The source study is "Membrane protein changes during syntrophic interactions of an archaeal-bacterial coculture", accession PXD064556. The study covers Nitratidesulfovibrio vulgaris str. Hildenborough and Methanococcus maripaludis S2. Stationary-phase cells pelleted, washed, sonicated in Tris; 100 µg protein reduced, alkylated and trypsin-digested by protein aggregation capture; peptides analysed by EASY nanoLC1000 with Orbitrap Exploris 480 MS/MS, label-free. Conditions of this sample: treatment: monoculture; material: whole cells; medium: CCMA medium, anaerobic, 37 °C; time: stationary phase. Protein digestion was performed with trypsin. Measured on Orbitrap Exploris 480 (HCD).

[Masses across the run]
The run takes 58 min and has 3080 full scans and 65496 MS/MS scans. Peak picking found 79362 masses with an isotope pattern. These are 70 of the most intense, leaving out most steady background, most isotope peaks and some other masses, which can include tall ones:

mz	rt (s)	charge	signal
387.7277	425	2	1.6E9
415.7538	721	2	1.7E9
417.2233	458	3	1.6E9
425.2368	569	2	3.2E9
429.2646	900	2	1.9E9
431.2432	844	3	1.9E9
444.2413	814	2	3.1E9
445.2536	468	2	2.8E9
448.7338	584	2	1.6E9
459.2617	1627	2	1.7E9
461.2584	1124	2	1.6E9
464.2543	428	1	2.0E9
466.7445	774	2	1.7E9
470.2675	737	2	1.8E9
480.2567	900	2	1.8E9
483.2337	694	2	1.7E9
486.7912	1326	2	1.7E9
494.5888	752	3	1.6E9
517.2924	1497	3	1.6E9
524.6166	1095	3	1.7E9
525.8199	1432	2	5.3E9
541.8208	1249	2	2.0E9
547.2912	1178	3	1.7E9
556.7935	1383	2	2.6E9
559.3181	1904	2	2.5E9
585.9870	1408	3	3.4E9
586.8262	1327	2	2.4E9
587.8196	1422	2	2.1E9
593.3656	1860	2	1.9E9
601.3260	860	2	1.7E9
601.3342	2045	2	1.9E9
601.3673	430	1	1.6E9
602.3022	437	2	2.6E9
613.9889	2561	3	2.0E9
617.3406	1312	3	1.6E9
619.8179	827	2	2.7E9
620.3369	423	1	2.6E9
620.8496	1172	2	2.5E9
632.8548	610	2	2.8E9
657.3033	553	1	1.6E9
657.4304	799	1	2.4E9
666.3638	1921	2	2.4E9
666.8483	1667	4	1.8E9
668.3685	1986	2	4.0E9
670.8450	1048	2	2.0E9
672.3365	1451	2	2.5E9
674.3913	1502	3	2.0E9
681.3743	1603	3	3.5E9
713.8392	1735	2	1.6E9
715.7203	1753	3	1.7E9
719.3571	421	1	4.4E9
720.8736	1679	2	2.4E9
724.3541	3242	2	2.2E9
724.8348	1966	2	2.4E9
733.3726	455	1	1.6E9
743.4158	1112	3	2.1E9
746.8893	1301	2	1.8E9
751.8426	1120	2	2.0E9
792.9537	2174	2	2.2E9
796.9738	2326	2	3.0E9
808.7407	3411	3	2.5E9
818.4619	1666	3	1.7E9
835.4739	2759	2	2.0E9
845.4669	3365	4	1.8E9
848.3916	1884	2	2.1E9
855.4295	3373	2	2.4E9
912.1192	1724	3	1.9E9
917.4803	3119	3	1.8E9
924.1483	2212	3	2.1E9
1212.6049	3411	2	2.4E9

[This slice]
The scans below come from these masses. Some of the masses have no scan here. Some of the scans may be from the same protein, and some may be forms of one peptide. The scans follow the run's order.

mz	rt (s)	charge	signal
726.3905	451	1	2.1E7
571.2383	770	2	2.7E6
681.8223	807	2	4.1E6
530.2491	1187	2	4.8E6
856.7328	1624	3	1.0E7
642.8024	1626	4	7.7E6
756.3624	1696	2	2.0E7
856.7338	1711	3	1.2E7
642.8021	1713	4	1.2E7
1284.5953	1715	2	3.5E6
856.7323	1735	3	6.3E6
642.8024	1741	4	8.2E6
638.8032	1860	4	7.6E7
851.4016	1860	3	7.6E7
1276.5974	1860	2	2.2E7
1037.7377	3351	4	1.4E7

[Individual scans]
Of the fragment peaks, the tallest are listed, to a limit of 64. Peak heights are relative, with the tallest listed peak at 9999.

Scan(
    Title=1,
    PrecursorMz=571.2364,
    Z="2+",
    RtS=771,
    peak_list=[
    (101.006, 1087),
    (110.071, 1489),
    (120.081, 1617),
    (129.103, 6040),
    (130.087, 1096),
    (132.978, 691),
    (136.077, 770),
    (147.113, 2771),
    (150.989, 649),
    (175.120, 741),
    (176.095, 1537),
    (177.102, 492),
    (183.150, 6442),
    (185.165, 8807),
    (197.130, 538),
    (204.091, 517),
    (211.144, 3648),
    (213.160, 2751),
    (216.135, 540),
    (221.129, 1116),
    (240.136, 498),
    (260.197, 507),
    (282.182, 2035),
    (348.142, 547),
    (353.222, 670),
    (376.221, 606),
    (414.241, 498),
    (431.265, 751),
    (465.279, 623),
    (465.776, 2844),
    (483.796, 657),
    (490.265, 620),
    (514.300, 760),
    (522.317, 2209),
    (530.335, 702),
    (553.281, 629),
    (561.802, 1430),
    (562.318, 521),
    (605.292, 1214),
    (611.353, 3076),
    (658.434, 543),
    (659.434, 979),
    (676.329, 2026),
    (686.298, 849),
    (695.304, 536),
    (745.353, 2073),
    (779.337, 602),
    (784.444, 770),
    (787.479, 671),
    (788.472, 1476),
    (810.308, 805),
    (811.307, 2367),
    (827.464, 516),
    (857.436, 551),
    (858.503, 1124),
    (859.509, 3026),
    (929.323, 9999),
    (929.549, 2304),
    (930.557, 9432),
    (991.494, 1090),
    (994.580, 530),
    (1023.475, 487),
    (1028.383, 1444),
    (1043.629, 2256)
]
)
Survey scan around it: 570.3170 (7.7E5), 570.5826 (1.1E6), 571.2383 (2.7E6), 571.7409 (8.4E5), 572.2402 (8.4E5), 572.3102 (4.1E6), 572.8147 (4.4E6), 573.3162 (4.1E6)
First choice: unidentified

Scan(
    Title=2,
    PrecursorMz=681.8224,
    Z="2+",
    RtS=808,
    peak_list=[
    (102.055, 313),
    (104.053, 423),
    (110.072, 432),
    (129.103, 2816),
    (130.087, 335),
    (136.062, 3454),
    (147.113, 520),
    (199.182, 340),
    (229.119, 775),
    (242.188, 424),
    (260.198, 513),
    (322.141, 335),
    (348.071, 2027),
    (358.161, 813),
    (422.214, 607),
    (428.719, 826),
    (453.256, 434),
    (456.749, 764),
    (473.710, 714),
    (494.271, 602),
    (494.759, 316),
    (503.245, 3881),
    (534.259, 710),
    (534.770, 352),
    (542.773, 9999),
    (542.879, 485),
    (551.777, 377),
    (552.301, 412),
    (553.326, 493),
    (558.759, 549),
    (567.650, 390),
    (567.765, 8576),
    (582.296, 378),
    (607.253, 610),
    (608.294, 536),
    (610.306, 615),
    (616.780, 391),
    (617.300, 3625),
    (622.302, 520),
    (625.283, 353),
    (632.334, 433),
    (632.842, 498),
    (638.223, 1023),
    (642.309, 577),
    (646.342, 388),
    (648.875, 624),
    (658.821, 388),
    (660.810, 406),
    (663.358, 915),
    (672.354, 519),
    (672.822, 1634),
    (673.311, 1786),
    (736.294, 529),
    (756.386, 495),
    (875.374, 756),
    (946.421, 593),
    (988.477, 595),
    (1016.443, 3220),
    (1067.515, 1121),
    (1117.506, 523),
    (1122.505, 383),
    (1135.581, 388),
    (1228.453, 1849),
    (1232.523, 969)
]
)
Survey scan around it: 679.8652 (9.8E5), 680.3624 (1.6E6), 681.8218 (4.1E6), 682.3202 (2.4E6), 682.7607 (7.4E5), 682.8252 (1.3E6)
First choice: LDEIRERGDME
Reliability: 50%
Lower-ranked matches: IDELRERGDME, 50%
Source protein: Fructose-1,6-bisphosphate aldolase/phosphatase (fbp, Q6M0F4)
Peak assignments, taking the likeliest candidate: y5 = 607.253 | y6 = 736.294 | y8^2 = 503.245 | y9^2 = 567.765 | y10^2 = 625.283 | b2 = 229.119 | b3 = 358.161 | b6 = 756.386 | b7^2 = 456.749 | b9^2 = 542.773 | b10^2 = 608.294 | y7-17 = 875.374 | y9-17 = 1117.506 | y9-18^2 = 558.759 | y10-17 = 1232.523 | b9-17 = 1067.515 | b9-17^2 = 534.259 | prec-18^2 = 672.822 | prec-17^2 = 673.311 | immonium E = 102.055 | immonium M = 104.053

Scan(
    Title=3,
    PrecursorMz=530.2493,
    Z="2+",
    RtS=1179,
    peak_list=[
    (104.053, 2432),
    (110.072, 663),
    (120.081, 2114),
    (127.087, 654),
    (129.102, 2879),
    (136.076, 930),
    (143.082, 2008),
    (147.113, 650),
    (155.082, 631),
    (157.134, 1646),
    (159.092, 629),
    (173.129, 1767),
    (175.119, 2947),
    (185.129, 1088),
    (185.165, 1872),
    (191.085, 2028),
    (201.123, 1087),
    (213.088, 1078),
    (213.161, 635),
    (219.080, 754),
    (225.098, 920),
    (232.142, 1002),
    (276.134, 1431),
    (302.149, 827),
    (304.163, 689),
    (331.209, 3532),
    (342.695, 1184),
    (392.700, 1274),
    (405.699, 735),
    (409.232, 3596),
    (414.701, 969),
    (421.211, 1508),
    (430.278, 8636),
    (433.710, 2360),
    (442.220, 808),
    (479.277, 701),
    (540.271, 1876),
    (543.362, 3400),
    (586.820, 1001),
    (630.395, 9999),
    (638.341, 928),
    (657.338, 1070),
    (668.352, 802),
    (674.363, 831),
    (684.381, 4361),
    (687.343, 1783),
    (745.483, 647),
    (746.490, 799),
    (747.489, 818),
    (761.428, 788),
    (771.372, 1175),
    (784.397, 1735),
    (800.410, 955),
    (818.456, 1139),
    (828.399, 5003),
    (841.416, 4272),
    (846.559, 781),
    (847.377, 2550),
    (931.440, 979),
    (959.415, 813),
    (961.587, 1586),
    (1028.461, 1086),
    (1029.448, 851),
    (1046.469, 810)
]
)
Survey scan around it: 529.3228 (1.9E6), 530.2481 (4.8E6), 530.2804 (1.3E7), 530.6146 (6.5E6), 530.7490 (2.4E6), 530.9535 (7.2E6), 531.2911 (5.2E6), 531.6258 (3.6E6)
First choice: SMGPFMPHR
Reliability: 99%
Source protein: Fructose-1,6-bisphosphate aldolase/phosphatase (fbp, Q6M0F4)
Peak assignments: y1 = 175.119 | y3 = 409.232 | y4 = 540.271 | y5 = 687.343 | y6 = 784.397 | y6^2 = 392.700 | y7 = 841.416 | y7^2 = 421.211 | b2 = 219.080 | a2 = 191.085 | int GPF = 302.149 | immonium M = 104.053 | immonium H = 110.072 | immonium F = 120.081
Probably co-isolated: LDRNTGNGMSIVVGR/3 at m/z 530.28, with y2 = 232.142 | y3 = 331.209 | y4 = 430.278 | y5 = 543.362 | y6 = 630.395 | b7 = 771.372 | y8 = 818.456 | b8 = 828.399 | b10 = 1046.469

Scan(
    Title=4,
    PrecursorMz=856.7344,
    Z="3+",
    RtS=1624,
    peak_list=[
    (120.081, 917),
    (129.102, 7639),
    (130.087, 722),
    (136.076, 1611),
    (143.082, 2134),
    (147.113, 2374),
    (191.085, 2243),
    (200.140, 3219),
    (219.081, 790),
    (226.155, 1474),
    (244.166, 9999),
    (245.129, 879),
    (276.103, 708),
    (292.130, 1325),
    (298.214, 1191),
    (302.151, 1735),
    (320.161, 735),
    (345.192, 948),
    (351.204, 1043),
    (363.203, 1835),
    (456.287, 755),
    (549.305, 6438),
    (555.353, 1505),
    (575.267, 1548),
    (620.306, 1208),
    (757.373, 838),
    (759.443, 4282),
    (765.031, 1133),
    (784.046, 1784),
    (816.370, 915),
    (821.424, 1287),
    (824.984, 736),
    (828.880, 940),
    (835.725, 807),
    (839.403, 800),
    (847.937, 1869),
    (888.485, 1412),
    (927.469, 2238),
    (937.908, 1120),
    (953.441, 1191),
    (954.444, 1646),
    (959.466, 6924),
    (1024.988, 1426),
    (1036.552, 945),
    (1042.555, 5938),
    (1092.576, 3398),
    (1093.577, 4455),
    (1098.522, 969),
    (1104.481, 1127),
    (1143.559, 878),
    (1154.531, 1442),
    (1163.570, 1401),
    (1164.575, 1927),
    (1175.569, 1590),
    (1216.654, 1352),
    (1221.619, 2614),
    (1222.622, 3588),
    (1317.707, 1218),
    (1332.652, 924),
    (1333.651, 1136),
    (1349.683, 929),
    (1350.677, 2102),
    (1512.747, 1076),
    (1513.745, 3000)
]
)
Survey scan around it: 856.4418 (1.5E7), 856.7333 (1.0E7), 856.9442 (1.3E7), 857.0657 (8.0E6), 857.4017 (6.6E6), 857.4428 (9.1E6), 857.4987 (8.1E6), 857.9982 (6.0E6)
First choice: SMGPFMPHRLPESMM(+15.99)EYTSVPK
Reliability: 45%
Lower-ranked matches: SMGPFMPHRLPESM(+15.99)MEYTSVPK, 45%
Source protein: Fructose-1,6-bisphosphate aldolase/phosphatase (fbp, Q6M0F4)
Peak assignments, taking the likeliest candidate: y1 = 147.113 | y2 = 244.166 | y16^2 = 959.466 | y17^2 = 1024.988 | y18^2 = 1098.522 | y19^3 = 765.031 | y20^2 = 1175.569 | y20^3 = 784.046 | b2 = 219.081 | b3 = 276.103 | b16^2 = 937.908 | y1-18 = 129.102 | y1-17 = 130.087 | y2-18 = 226.155 | y8-17 = 953.441 | y16-64^2 = 927.469 | y20-64^2 = 1143.559 | b19-18^2 = 1104.481 | a2 = 191.085 | int GPF = 302.151 | immonium F = 120.081 | immonium Y = 136.076
Probably co-isolated: AKYQEGFEPLPTGFK/2 at m/z 856.44, with b2 = 200.140 | y3 = 351.204 | b3 = 363.203 | y5 = 549.305 | b5 = 620.306 | y7 = 759.443 | y8 = 888.485 | y10 = 1092.576 | b10 = 1163.570 | y11 = 1221.619 | y12 = 1349.683 | y13 = 1512.747

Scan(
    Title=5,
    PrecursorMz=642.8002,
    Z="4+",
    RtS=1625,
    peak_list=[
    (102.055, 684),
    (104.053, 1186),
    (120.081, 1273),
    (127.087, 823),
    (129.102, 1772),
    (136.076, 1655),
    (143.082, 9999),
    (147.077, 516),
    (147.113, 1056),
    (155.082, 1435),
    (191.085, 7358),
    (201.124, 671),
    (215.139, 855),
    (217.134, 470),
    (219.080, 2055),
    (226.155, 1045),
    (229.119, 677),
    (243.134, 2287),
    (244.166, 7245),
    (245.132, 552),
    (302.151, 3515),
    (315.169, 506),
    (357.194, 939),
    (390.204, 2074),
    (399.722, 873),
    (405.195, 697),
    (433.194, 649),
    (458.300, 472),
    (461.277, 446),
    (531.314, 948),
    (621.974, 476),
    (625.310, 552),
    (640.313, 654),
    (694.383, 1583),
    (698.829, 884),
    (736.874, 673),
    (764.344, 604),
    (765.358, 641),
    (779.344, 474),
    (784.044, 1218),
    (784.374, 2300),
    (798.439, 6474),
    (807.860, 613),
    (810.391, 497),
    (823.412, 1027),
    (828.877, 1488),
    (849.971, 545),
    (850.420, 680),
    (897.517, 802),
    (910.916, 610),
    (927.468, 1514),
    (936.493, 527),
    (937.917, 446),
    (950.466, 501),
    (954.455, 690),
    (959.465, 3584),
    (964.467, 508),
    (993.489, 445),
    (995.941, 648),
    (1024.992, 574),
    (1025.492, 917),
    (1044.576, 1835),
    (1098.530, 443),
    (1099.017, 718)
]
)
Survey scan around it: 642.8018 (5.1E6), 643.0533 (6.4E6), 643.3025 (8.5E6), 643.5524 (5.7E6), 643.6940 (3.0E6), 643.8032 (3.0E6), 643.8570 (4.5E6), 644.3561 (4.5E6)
First choice: SMGPFMPHRLPESM(+15.99)MEYTSVPK
Reliability: 75%
Lower-ranked matches: SMGPFM(+15.99)PHRLPESMMEYTSVPK, 20%
Source protein: Fructose-1,6-bisphosphate aldolase/phosphatase (fbp, Q6M0F4)
Peak assignments, taking the likeliest candidate: y1 = 147.113 | y2 = 244.166 | y5 = 531.314 | y6 = 694.383 | y7 = 823.412 | y8 = 954.455 | y13^2 = 764.344 | y16^2 = 959.465 | y17^2 = 1024.992 | y18^2 = 1098.530 | y20^3 = 784.044 | b2 = 219.080 | b14^2 = 807.860 | b16^2 = 937.917 | y1-18 = 129.102 | y2-18 = 226.155 | y16-64^2 = 927.468 | y16-18^2 = 950.466 | a2 = 191.085 | int GPF = 302.151 | int MGPF = 433.194 | immonium E = 102.055 | immonium M = 104.053 | immonium F = 120.081 | immonium Y = 136.076 | y20^3 iso1 = 784.374 | y17^2 iso1 = 1025.492

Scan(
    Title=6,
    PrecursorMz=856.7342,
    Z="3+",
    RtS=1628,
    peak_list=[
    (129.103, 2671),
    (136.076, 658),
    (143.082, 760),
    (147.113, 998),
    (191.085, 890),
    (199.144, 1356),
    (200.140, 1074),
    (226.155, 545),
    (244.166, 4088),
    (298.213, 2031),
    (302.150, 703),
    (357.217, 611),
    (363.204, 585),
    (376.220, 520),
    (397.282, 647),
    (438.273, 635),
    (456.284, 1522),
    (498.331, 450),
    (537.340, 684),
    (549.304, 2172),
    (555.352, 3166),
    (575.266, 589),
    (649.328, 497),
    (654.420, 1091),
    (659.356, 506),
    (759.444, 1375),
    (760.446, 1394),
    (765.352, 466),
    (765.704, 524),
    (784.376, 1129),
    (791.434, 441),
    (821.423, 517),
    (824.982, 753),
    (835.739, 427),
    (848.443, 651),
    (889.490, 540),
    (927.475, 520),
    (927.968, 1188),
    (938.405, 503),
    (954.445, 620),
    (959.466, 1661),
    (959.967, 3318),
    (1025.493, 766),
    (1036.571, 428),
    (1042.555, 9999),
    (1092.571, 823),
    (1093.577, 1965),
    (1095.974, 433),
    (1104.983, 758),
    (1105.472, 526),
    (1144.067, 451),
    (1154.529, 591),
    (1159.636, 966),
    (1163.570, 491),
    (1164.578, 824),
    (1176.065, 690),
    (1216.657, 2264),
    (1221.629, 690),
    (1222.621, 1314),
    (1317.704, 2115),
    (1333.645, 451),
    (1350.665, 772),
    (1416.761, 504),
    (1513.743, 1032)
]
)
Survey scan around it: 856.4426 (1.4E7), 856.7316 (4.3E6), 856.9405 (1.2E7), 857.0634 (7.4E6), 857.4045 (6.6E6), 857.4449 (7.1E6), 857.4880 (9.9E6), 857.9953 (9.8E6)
First choice: SMGPFMPHRLPESM(+15.99)MEYTSVPK
Reliability: 45%
Lower-ranked matches: SMGPFMPHRLPESMM(+15.99)EYTSVPK, 10%; anything else, 45%
Source protein: Fructose-1,6-bisphosphate aldolase/phosphatase (fbp, Q6M0F4), if the peptide is right
Peak assignments, taking the likeliest candidate: y1 = 147.113 | y2 = 244.166 | y8 = 954.445 | y16^2 = 959.466 | y1-18 = 129.103 | y2-18 = 226.155 | b19-17^2 = 1104.983 | a2 = 191.085 | immonium Y = 136.076 | y16^2 iso1 = 959.967
Probably co-isolated: AKYQEGFEPLPTGFK/2 at m/z 856.44, with b2 = 200.140 | b3 = 363.204 | y5 = 549.304 | y7 = 759.444 | y10 = 1092.571 | b10 = 1163.570

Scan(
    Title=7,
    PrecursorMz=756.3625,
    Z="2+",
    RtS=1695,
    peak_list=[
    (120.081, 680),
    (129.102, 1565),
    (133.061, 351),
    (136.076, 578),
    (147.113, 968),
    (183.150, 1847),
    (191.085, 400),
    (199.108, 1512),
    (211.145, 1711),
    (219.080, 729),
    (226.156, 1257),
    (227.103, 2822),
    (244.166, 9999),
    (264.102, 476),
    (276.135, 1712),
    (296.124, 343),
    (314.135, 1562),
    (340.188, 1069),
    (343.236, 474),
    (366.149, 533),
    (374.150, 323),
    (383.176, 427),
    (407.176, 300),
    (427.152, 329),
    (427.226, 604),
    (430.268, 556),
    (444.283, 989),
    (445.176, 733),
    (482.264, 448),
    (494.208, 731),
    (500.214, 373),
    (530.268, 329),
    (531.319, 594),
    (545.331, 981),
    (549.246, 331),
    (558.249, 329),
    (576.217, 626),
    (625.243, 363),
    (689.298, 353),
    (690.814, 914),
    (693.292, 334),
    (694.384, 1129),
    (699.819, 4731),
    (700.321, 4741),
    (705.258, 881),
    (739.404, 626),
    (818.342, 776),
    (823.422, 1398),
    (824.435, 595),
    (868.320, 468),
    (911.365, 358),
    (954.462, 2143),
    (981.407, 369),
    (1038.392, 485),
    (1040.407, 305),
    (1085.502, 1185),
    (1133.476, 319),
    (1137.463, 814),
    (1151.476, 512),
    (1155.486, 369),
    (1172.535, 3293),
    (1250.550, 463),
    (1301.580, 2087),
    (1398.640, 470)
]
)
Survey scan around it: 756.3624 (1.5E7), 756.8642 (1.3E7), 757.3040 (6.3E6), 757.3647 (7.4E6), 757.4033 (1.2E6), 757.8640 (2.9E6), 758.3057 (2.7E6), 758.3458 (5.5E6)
First choice: LPESMMEYTSVPK
Reliability: 99%
Source protein: Fructose-1,6-bisphosphate aldolase/phosphatase (fbp, Q6M0F4)
Peak assignments: y1 = 147.113 | y2 = 244.166 | y3 = 343.236 | y4 = 430.268 | y5 = 531.319 | y6 = 694.384 | y7 = 823.422 | y8 = 954.462 | y9 = 1085.502 | y10 = 1172.535 | y11 = 1301.580 | y12 = 1398.640 | y12^2 = 699.819 | b2 = 211.145 | b3 = 340.188 | b6 = 689.298 | b7 = 818.342 | b8 = 981.407 | y1-18 = 129.102 | y2-18 = 226.156 | y12-18^2 = 690.814 | b10-18 = 1151.476 | b11-18 = 1250.550 | a2 = 183.150 | int SM-28 = 191.085 | int PE-28 = 199.108 | int SM = 219.080 | int PE = 227.103 | int PES-18 = 296.124 | int PES = 314.135 | int PESM = 445.176 | int PESMM = 576.217 | int PESMME = 705.258 | immonium Y = 136.076 | y12^2 iso1 = 700.321

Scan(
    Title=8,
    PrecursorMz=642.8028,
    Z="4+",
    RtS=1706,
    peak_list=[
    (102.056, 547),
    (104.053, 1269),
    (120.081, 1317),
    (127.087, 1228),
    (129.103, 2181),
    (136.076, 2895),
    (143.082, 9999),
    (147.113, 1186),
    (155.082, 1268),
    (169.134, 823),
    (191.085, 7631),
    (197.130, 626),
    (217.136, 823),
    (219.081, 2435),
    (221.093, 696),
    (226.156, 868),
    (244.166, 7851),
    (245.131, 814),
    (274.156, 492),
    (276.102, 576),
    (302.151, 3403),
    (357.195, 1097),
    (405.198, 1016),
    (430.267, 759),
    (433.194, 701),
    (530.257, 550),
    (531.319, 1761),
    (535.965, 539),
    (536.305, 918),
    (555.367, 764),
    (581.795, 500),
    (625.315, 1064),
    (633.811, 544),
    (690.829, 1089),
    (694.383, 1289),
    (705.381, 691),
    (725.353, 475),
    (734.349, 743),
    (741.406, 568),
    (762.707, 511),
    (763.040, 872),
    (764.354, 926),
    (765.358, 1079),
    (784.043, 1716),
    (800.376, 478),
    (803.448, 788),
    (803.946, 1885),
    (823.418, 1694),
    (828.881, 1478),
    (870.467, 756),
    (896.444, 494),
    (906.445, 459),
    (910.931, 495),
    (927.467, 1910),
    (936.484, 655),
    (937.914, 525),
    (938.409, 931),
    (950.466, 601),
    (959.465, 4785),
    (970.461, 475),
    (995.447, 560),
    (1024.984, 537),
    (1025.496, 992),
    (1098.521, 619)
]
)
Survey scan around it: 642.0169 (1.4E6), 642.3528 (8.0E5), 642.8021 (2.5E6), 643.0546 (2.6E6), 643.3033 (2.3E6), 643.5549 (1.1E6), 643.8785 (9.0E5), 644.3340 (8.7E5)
Relative to scan 7, the neutral mass is about 1056.47 Da heavier. Recurring here: scan 7's y1, y2, y4, y5, y6 and y7.
First choice: SMGPFMPHRLPESMM(+15.99)EYTSVPK
Reliability: 85%
Lower-ranked matches: SMGPFMPHRLPESM(+15.99)MEYTSVPK, 10%
Source protein: Fructose-1,6-bisphosphate aldolase/phosphatase (fbp, Q6M0F4)
Peak assignments, taking the likeliest candidate: y1 = 147.113 | y2 = 244.166 | y4 = 430.267 | y5 = 531.319 | y6 = 694.383 | y7 = 823.418 | y8 = 970.461 | y13^2 = 764.354 | y15^2 = 910.931 | y16^2 = 959.465 | y17^2 = 1024.984 | y18^2 = 1098.521 | y20^3 = 784.043 | b2 = 219.081 | b3 = 276.102 | b12^2 = 690.829 | b13^2 = 734.349 | b16^2 = 937.914 | y1-18 = 129.103 | y2-18 = 226.156 | y16-64^2 = 927.467 | y16-18^2 = 950.466 | b13-18^2 = 725.353 | a2 = 191.085 | int GP-28 = 127.087 | int GP = 155.082 | int VP-28 = 169.134 | int VP = 197.130 | int PF-28 = 217.136 | int PF = 245.131 | int GPF = 302.151 | int MGPF = 433.194 | immonium E = 102.056 | immonium M = 104.053 | immonium F = 120.081 | immonium Y = 136.076 | b16^2 iso1 = 938.409

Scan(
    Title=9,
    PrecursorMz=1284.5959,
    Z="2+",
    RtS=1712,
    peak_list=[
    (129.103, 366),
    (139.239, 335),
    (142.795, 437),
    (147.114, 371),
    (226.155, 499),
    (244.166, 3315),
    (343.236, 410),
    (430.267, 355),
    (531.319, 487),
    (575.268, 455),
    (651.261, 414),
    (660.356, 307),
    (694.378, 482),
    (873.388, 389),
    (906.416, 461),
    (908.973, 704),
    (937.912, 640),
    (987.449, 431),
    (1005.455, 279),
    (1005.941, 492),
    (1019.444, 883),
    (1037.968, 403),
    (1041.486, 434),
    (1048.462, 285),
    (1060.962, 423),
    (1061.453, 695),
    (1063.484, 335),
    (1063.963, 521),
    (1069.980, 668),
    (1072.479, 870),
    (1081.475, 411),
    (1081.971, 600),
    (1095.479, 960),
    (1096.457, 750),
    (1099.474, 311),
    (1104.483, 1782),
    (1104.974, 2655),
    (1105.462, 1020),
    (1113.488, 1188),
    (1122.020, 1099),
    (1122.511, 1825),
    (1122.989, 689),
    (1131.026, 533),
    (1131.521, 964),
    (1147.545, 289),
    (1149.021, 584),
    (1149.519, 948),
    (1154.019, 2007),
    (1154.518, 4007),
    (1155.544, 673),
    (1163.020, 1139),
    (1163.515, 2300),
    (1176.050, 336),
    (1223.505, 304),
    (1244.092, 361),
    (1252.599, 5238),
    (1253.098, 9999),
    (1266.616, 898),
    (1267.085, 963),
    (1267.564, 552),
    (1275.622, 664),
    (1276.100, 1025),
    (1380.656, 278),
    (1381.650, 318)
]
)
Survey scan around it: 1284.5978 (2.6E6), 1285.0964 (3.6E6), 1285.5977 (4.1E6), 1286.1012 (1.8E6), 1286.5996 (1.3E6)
First choice: SMGPFMPHRLPESM(+15.99)MEYTSVPK
Reliability: 45%
Lower-ranked matches: SMGPFMPHRLPESMM(+15.99)EYTSVPK, 40%
Source protein: Fructose-1,6-bisphosphate aldolase/phosphatase (fbp, Q6M0F4)
Peak assignments, taking the likeliest candidate: y1 = 147.114 | y2 = 244.166 | y3 = 343.236 | y4 = 430.267 | y5 = 531.319 | y6 = 694.378 | b6 = 651.261 | b9 = 1041.486 | b12 = 1380.656 | b15^2 = 873.388 | b16^2 = 937.912 | b17^2 = 1019.444 | b18^2 = 1069.980 | b19^2 = 1113.488 | b20^2 = 1163.020 | y1-18 = 129.103 | y2-18 = 226.155 | b18-18^2 = 1060.962 | b18-17^2 = 1061.453 | b19-18^2 = 1104.483 | b19-17^2 = 1104.974 | b20-18^2 = 1154.019 | b20-17^2 = 1154.518 | prec-64^2 = 1252.599 | prec-17^2 = 1276.100 | b20^2 iso1 = 1163.515 | prec-64^2 iso1 = 1253.098 | b12 iso1 = 1381.650

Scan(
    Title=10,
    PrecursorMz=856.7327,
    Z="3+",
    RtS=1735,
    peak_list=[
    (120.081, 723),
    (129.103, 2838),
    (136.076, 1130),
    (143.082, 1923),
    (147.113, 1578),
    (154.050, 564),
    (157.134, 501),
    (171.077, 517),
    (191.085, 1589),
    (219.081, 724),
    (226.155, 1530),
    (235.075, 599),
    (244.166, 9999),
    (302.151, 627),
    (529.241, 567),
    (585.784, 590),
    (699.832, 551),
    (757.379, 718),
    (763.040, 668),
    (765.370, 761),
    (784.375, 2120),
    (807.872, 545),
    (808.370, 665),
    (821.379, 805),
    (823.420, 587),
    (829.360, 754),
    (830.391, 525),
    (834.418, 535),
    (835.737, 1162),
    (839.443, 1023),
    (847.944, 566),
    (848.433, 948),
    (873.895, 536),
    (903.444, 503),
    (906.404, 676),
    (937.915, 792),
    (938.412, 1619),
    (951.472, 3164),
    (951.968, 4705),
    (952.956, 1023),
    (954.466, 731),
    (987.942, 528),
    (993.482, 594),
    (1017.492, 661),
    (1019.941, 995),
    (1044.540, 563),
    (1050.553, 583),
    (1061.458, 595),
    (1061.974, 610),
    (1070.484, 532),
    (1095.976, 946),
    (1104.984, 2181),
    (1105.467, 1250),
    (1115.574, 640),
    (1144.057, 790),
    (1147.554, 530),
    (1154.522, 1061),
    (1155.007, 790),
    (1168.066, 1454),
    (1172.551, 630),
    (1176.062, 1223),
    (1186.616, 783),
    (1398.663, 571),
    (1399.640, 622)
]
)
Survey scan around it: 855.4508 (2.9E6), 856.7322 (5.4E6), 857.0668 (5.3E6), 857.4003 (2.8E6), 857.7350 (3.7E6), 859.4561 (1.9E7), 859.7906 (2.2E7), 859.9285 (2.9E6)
The same neutral mass as scan 8, at another charge and at about the same time. A modification may sit on another residue here, which would move the fragments between the two sites. Shared peaks include that scan's b2, b16^2, y1, y2 and y7.
First choice: SMGPFM(+15.99)PHRLPESMMEYTSVPK
Reliability: 60%
Lower-ranked matches: SM(+15.99)GPFMPHRLPESMMEYTSVPK, 40%
Source protein: Fructose-1,6-bisphosphate aldolase/phosphatase (fbp, Q6M0F4)
Peak assignments, taking the likeliest candidate: y1 = 147.113 | y2 = 244.166 | y7 = 823.420 | y8 = 954.466 | y10 = 1172.551 | y12^2 = 699.832 | y14^2 = 834.418 | y16^2 = 951.472 | b2 = 219.081 | b9^2 = 529.241 | b10^2 = 585.784 | b14^2 = 807.872 | b16^2 = 937.915 | y1-18 = 129.103 | y2-18 = 226.155 | y10-18 = 1154.522 | b9-64 = 993.482 | b18-17^2 = 1061.458 | b19-17^2 = 1104.984 | a2 = 191.085 | int GPF = 302.151 | immonium F = 120.081 | immonium Y = 136.076 | b14^2 iso1 = 808.370 | b16^2 iso1 = 938.412 | y16^2 iso1 = 951.968

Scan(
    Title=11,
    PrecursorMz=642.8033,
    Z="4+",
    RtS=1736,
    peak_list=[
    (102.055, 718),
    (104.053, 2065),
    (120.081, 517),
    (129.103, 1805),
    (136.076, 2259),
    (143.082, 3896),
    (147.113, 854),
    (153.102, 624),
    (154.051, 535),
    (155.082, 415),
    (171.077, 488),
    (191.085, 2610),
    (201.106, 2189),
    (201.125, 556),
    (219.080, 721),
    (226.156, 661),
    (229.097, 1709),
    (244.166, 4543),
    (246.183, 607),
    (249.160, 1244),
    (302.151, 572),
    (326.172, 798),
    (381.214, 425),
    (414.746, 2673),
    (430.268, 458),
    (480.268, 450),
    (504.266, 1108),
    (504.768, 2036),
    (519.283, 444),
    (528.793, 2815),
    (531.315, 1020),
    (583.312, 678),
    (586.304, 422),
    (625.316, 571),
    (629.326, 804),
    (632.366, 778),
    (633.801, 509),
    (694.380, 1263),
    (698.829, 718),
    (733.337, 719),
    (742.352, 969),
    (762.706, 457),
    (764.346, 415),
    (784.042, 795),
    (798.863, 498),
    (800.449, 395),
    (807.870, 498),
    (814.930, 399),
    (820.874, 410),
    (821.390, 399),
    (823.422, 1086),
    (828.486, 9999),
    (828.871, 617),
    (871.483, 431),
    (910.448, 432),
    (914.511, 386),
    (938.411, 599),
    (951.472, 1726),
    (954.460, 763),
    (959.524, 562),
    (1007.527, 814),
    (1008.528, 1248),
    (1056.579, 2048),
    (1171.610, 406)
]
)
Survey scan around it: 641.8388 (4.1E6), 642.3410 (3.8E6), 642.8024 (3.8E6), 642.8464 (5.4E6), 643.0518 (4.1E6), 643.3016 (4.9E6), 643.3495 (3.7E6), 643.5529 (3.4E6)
The same precursor as scan 8. A modification may sit on another residue here, which would move the fragments between the two sites. Shared peaks include scan 8's b2, y1, y2, y4, y5, y6, y7 and y20^3.
First choice: SMGPFM(+15.99)PHRLPESMMEYTSVPK
Reliability: 95%
Source protein: Fructose-1,6-bisphosphate aldolase/phosphatase (fbp, Q6M0F4)
Peak assignments: y1 = 147.113 | y2 = 244.166 | y4 = 430.268 | y5 = 531.315 | y6 = 694.380 | y7 = 823.422 | y8 = 954.460 | y16^2 = 951.472 | y20^3 = 784.042 | b2 = 219.080 | b12^2 = 698.829 | b13^2 = 742.352 | b14^2 = 807.870 | y1-18 = 129.103 | y2-18 = 226.156 | b13-18^2 = 733.337 | b14-18^2 = 798.863 | a2 = 191.085 | int GPF = 302.151 | immonium E = 102.055 | immonium M = 104.053 | immonium F = 120.081 | immonium Y = 136.076
Probably co-isolated: IDPMPVITGDVK/2 at m/z 642.85, with y2 = 246.183 | b3 = 326.172 | y6 = 632.366 | y8 = 828.486 | y9 = 959.524 | y10 = 1056.579 | y11 = 1171.610

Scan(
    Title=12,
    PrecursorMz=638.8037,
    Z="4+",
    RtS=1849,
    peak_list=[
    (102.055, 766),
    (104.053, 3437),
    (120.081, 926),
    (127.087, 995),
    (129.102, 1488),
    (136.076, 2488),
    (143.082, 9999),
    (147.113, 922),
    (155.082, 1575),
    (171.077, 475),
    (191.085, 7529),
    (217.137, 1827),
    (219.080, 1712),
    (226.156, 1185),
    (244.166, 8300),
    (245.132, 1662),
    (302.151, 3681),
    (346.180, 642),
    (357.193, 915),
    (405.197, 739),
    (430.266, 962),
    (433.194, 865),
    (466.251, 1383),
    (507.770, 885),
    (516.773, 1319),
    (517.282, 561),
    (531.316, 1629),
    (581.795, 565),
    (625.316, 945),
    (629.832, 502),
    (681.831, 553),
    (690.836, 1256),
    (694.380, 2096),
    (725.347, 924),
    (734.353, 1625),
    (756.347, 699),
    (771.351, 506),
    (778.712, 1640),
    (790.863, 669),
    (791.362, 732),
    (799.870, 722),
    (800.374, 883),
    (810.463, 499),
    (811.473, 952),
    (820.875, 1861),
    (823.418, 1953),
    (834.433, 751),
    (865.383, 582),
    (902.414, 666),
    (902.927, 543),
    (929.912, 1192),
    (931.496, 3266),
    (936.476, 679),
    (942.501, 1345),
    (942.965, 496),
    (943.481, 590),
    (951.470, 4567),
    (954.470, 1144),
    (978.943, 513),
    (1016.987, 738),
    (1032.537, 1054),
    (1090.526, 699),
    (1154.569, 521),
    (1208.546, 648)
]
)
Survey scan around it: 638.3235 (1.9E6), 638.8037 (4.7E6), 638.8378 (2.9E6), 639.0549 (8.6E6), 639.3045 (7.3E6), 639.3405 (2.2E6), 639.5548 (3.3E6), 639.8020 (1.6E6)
Against scan 8, this peptide measures about 16.00 Da lighter. Recurring here: that scan's b12^2, b13^2, y1, y2, y4, y5, y6 and y7. Moved by the same mass, divided by the ion's charge: that scan's b16^2 to 929.912, y8 to 954.470, y16^2 to 951.470, y17^2 to 1016.987, y18^2 to 1090.526.
First choice: SMGPFMPHRLPESMMEYTSVPK
Reliability: 99%
Source protein: Fructose-1,6-bisphosphate aldolase/phosphatase (fbp, Q6M0F4)
Peak assignments: y1 = 147.113 | y2 = 244.166 | y4 = 430.266 | y5 = 531.316 | y6 = 694.380 | y7 = 823.418 | y8 = 954.470 | y16^2 = 951.470 | y17^2 = 1016.987 | y18^2 = 1090.526 | y20^3 = 778.712 | b2 = 219.080 | b10 = 1154.569 | b12^2 = 690.836 | b13^2 = 734.353 | b14^2 = 799.870 | b15^2 = 865.383 | b16^2 = 929.912 | y1-18 = 129.102 | y2-18 = 226.156 | y16-17^2 = 942.965 | b12-18^2 = 681.831 | b13-18^2 = 725.347 | b14-18^2 = 790.863 | b14-17^2 = 791.362 | a2 = 191.085 | int GP-28 = 127.087 | int GP = 155.082 | int GPF = 302.151 | int MGPF = 433.194 | immonium E = 102.055 | immonium M = 104.053 | immonium F = 120.081 | immonium Y = 136.076 | b14^2 iso1 = 800.374

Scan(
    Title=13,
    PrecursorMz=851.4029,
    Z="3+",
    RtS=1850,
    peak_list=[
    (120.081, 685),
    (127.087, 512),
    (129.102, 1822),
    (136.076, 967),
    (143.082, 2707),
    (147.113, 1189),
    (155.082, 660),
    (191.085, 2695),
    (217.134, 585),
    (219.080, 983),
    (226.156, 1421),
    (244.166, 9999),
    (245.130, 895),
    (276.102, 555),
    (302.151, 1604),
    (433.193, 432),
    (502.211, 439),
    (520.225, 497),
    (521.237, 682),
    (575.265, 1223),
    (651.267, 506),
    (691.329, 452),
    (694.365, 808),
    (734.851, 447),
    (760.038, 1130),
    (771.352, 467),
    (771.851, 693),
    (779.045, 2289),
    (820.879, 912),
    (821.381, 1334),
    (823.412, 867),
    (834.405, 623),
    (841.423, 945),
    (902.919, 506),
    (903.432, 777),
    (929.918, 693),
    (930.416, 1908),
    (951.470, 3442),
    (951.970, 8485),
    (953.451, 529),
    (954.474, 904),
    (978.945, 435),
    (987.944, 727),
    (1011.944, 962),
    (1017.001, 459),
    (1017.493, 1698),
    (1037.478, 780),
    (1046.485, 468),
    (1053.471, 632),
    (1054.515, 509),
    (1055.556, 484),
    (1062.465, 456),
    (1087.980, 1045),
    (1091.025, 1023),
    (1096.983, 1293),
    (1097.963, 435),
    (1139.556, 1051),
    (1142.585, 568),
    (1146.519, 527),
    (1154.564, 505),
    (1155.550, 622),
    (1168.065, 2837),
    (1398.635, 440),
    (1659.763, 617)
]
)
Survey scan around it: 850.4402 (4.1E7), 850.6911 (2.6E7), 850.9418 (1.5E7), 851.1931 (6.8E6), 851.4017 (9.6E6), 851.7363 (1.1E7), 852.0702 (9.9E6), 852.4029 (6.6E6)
The same neutral mass as scan 12, at another charge and at about the same time. The peaks in common include that scan's b10, b16^2, y1, y2, y7, y8, y16^2 and y17^2.
First choice: SMGPFMPHRLPESMMEYTSVPK
Reliability: 99%
Source protein: Fructose-1,6-bisphosphate aldolase/phosphatase (fbp, Q6M0F4)
Peak assignments: y1 = 147.113 | y2 = 244.166 | y7 = 823.412 | y8 = 954.474 | y12 = 1398.635 | y14^2 = 834.405 | y16^2 = 951.470 | y17^2 = 1017.001 | b2 = 219.080 | b3 = 276.102 | b5 = 520.225 | b6 = 651.267 | b9^2 = 521.237 | b10 = 1154.564 | b16^2 = 929.918 | y1-18 = 129.102 | y2-18 = 226.156 | b5-18 = 502.211 | b18-17^2 = 1053.471 | b19-17^2 = 1096.983 | b20-17^2 = 1146.519 | a2 = 191.085 | int GPF = 302.151 | int MGPF = 433.193 | immonium F = 120.081 | immonium Y = 136.076

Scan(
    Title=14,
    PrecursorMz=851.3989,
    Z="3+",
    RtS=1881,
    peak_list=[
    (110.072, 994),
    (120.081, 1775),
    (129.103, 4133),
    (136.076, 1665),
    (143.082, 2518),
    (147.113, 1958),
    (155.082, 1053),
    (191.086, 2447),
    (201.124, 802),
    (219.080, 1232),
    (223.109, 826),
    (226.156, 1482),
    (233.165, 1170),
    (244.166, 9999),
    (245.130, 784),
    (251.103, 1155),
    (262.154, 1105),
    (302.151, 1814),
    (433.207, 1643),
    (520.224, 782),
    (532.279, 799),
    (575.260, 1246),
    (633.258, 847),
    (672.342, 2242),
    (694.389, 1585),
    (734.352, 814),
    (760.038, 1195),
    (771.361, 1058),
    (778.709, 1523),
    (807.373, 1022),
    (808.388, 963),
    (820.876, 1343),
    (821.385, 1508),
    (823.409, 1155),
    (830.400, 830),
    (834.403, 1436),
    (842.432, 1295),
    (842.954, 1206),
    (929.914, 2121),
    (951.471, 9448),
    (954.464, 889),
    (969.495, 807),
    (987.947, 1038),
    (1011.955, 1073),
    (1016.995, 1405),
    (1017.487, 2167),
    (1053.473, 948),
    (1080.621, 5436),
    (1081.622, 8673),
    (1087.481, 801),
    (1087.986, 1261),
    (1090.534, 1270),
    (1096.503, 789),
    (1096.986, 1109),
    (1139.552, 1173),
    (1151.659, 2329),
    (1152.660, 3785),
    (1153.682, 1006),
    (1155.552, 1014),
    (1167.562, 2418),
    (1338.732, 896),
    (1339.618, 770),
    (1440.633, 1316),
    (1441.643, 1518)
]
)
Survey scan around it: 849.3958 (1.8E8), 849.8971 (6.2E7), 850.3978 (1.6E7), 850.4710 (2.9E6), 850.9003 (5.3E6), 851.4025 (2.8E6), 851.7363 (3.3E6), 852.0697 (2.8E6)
The same neutral mass as scan 12, at another charge. Shared peaks include that scan's y2, y6, y7, y8, y16^2, y17^2, y18^2 and y20^3.
First choice: SMGPFMPHRLPESMMEYTSVPK
Reliability: 99%
Source protein: Fructose-1,6-bisphosphate aldolase/phosphatase (fbp, Q6M0F4)
Peak assignments: y1 = 147.113 | y2 = 244.166 | y6 = 694.389 | y7 = 823.409 | y8 = 954.464 | y14^2 = 834.403 | y16^2 = 951.471 | y17^2 = 1016.995 | y18^2 = 1090.534 | y20^2 = 1167.562 | y20^3 = 778.709 | b2 = 219.080 | b5 = 520.224 | b13^2 = 734.352 | b16^2 = 929.914 | y1-18 = 129.103 | y2-18 = 226.156 | b6-18 = 633.258 | b19-17^2 = 1096.986 | a2 = 191.086 | int GPF = 302.151 | immonium H = 110.072 | immonium F = 120.081 | immonium Y = 136.076

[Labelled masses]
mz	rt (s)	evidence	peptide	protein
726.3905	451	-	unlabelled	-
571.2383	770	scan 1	unlabelled	-
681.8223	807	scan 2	LDEIRERGDME (I or L uncertain)	fbp
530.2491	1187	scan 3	SMGPFMPHR	fbp
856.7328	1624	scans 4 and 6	SMGPFMPHRLPESM(+15.99)MEYTSVPK (only a guess)	fbp, if the peptide is right
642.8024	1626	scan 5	SMGPFMPHRLPESM(+15.99)MEYTSVPK (site uncertain)	fbp
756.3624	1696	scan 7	LPESMMEYTSVPK	fbp
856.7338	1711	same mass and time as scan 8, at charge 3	SMGPFMPHRLPESMM(+15.99)EYTSVPK (site uncertain)	fbp
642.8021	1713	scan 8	SMGPFMPHRLPESMM(+15.99)EYTSVPK (site uncertain)	fbp
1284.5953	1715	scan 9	SMGPFMPHRLPESM(+15.99)MEYTSVPK (site uncertain)	fbp
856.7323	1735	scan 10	SMGPFM(+15.99)PHRLPESMMEYTSVPK (site uncertain)	fbp
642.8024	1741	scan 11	SMGPFM(+15.99)PHRLPESMMEYTSVPK	fbp
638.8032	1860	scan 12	SMGPFMPHRLPESMMEYTSVPK	fbp
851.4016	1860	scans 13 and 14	SMGPFMPHRLPESMMEYTSVPK	fbp
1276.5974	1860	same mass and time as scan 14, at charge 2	SMGPFMPHRLPESMMEYTSVPK	fbp
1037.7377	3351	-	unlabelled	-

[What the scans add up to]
- Scans 2, 3, 4, 5, 7, 8, 9, 10, 11, 12, 13 and 14: 4 peptides of Fructose-1,6-bisphosphate aldolase/phosphatase (fbp, Q6M0F4). These scans cover residues 332-353 and 373-383 of its 383 residues. Scan 6 may belong here too.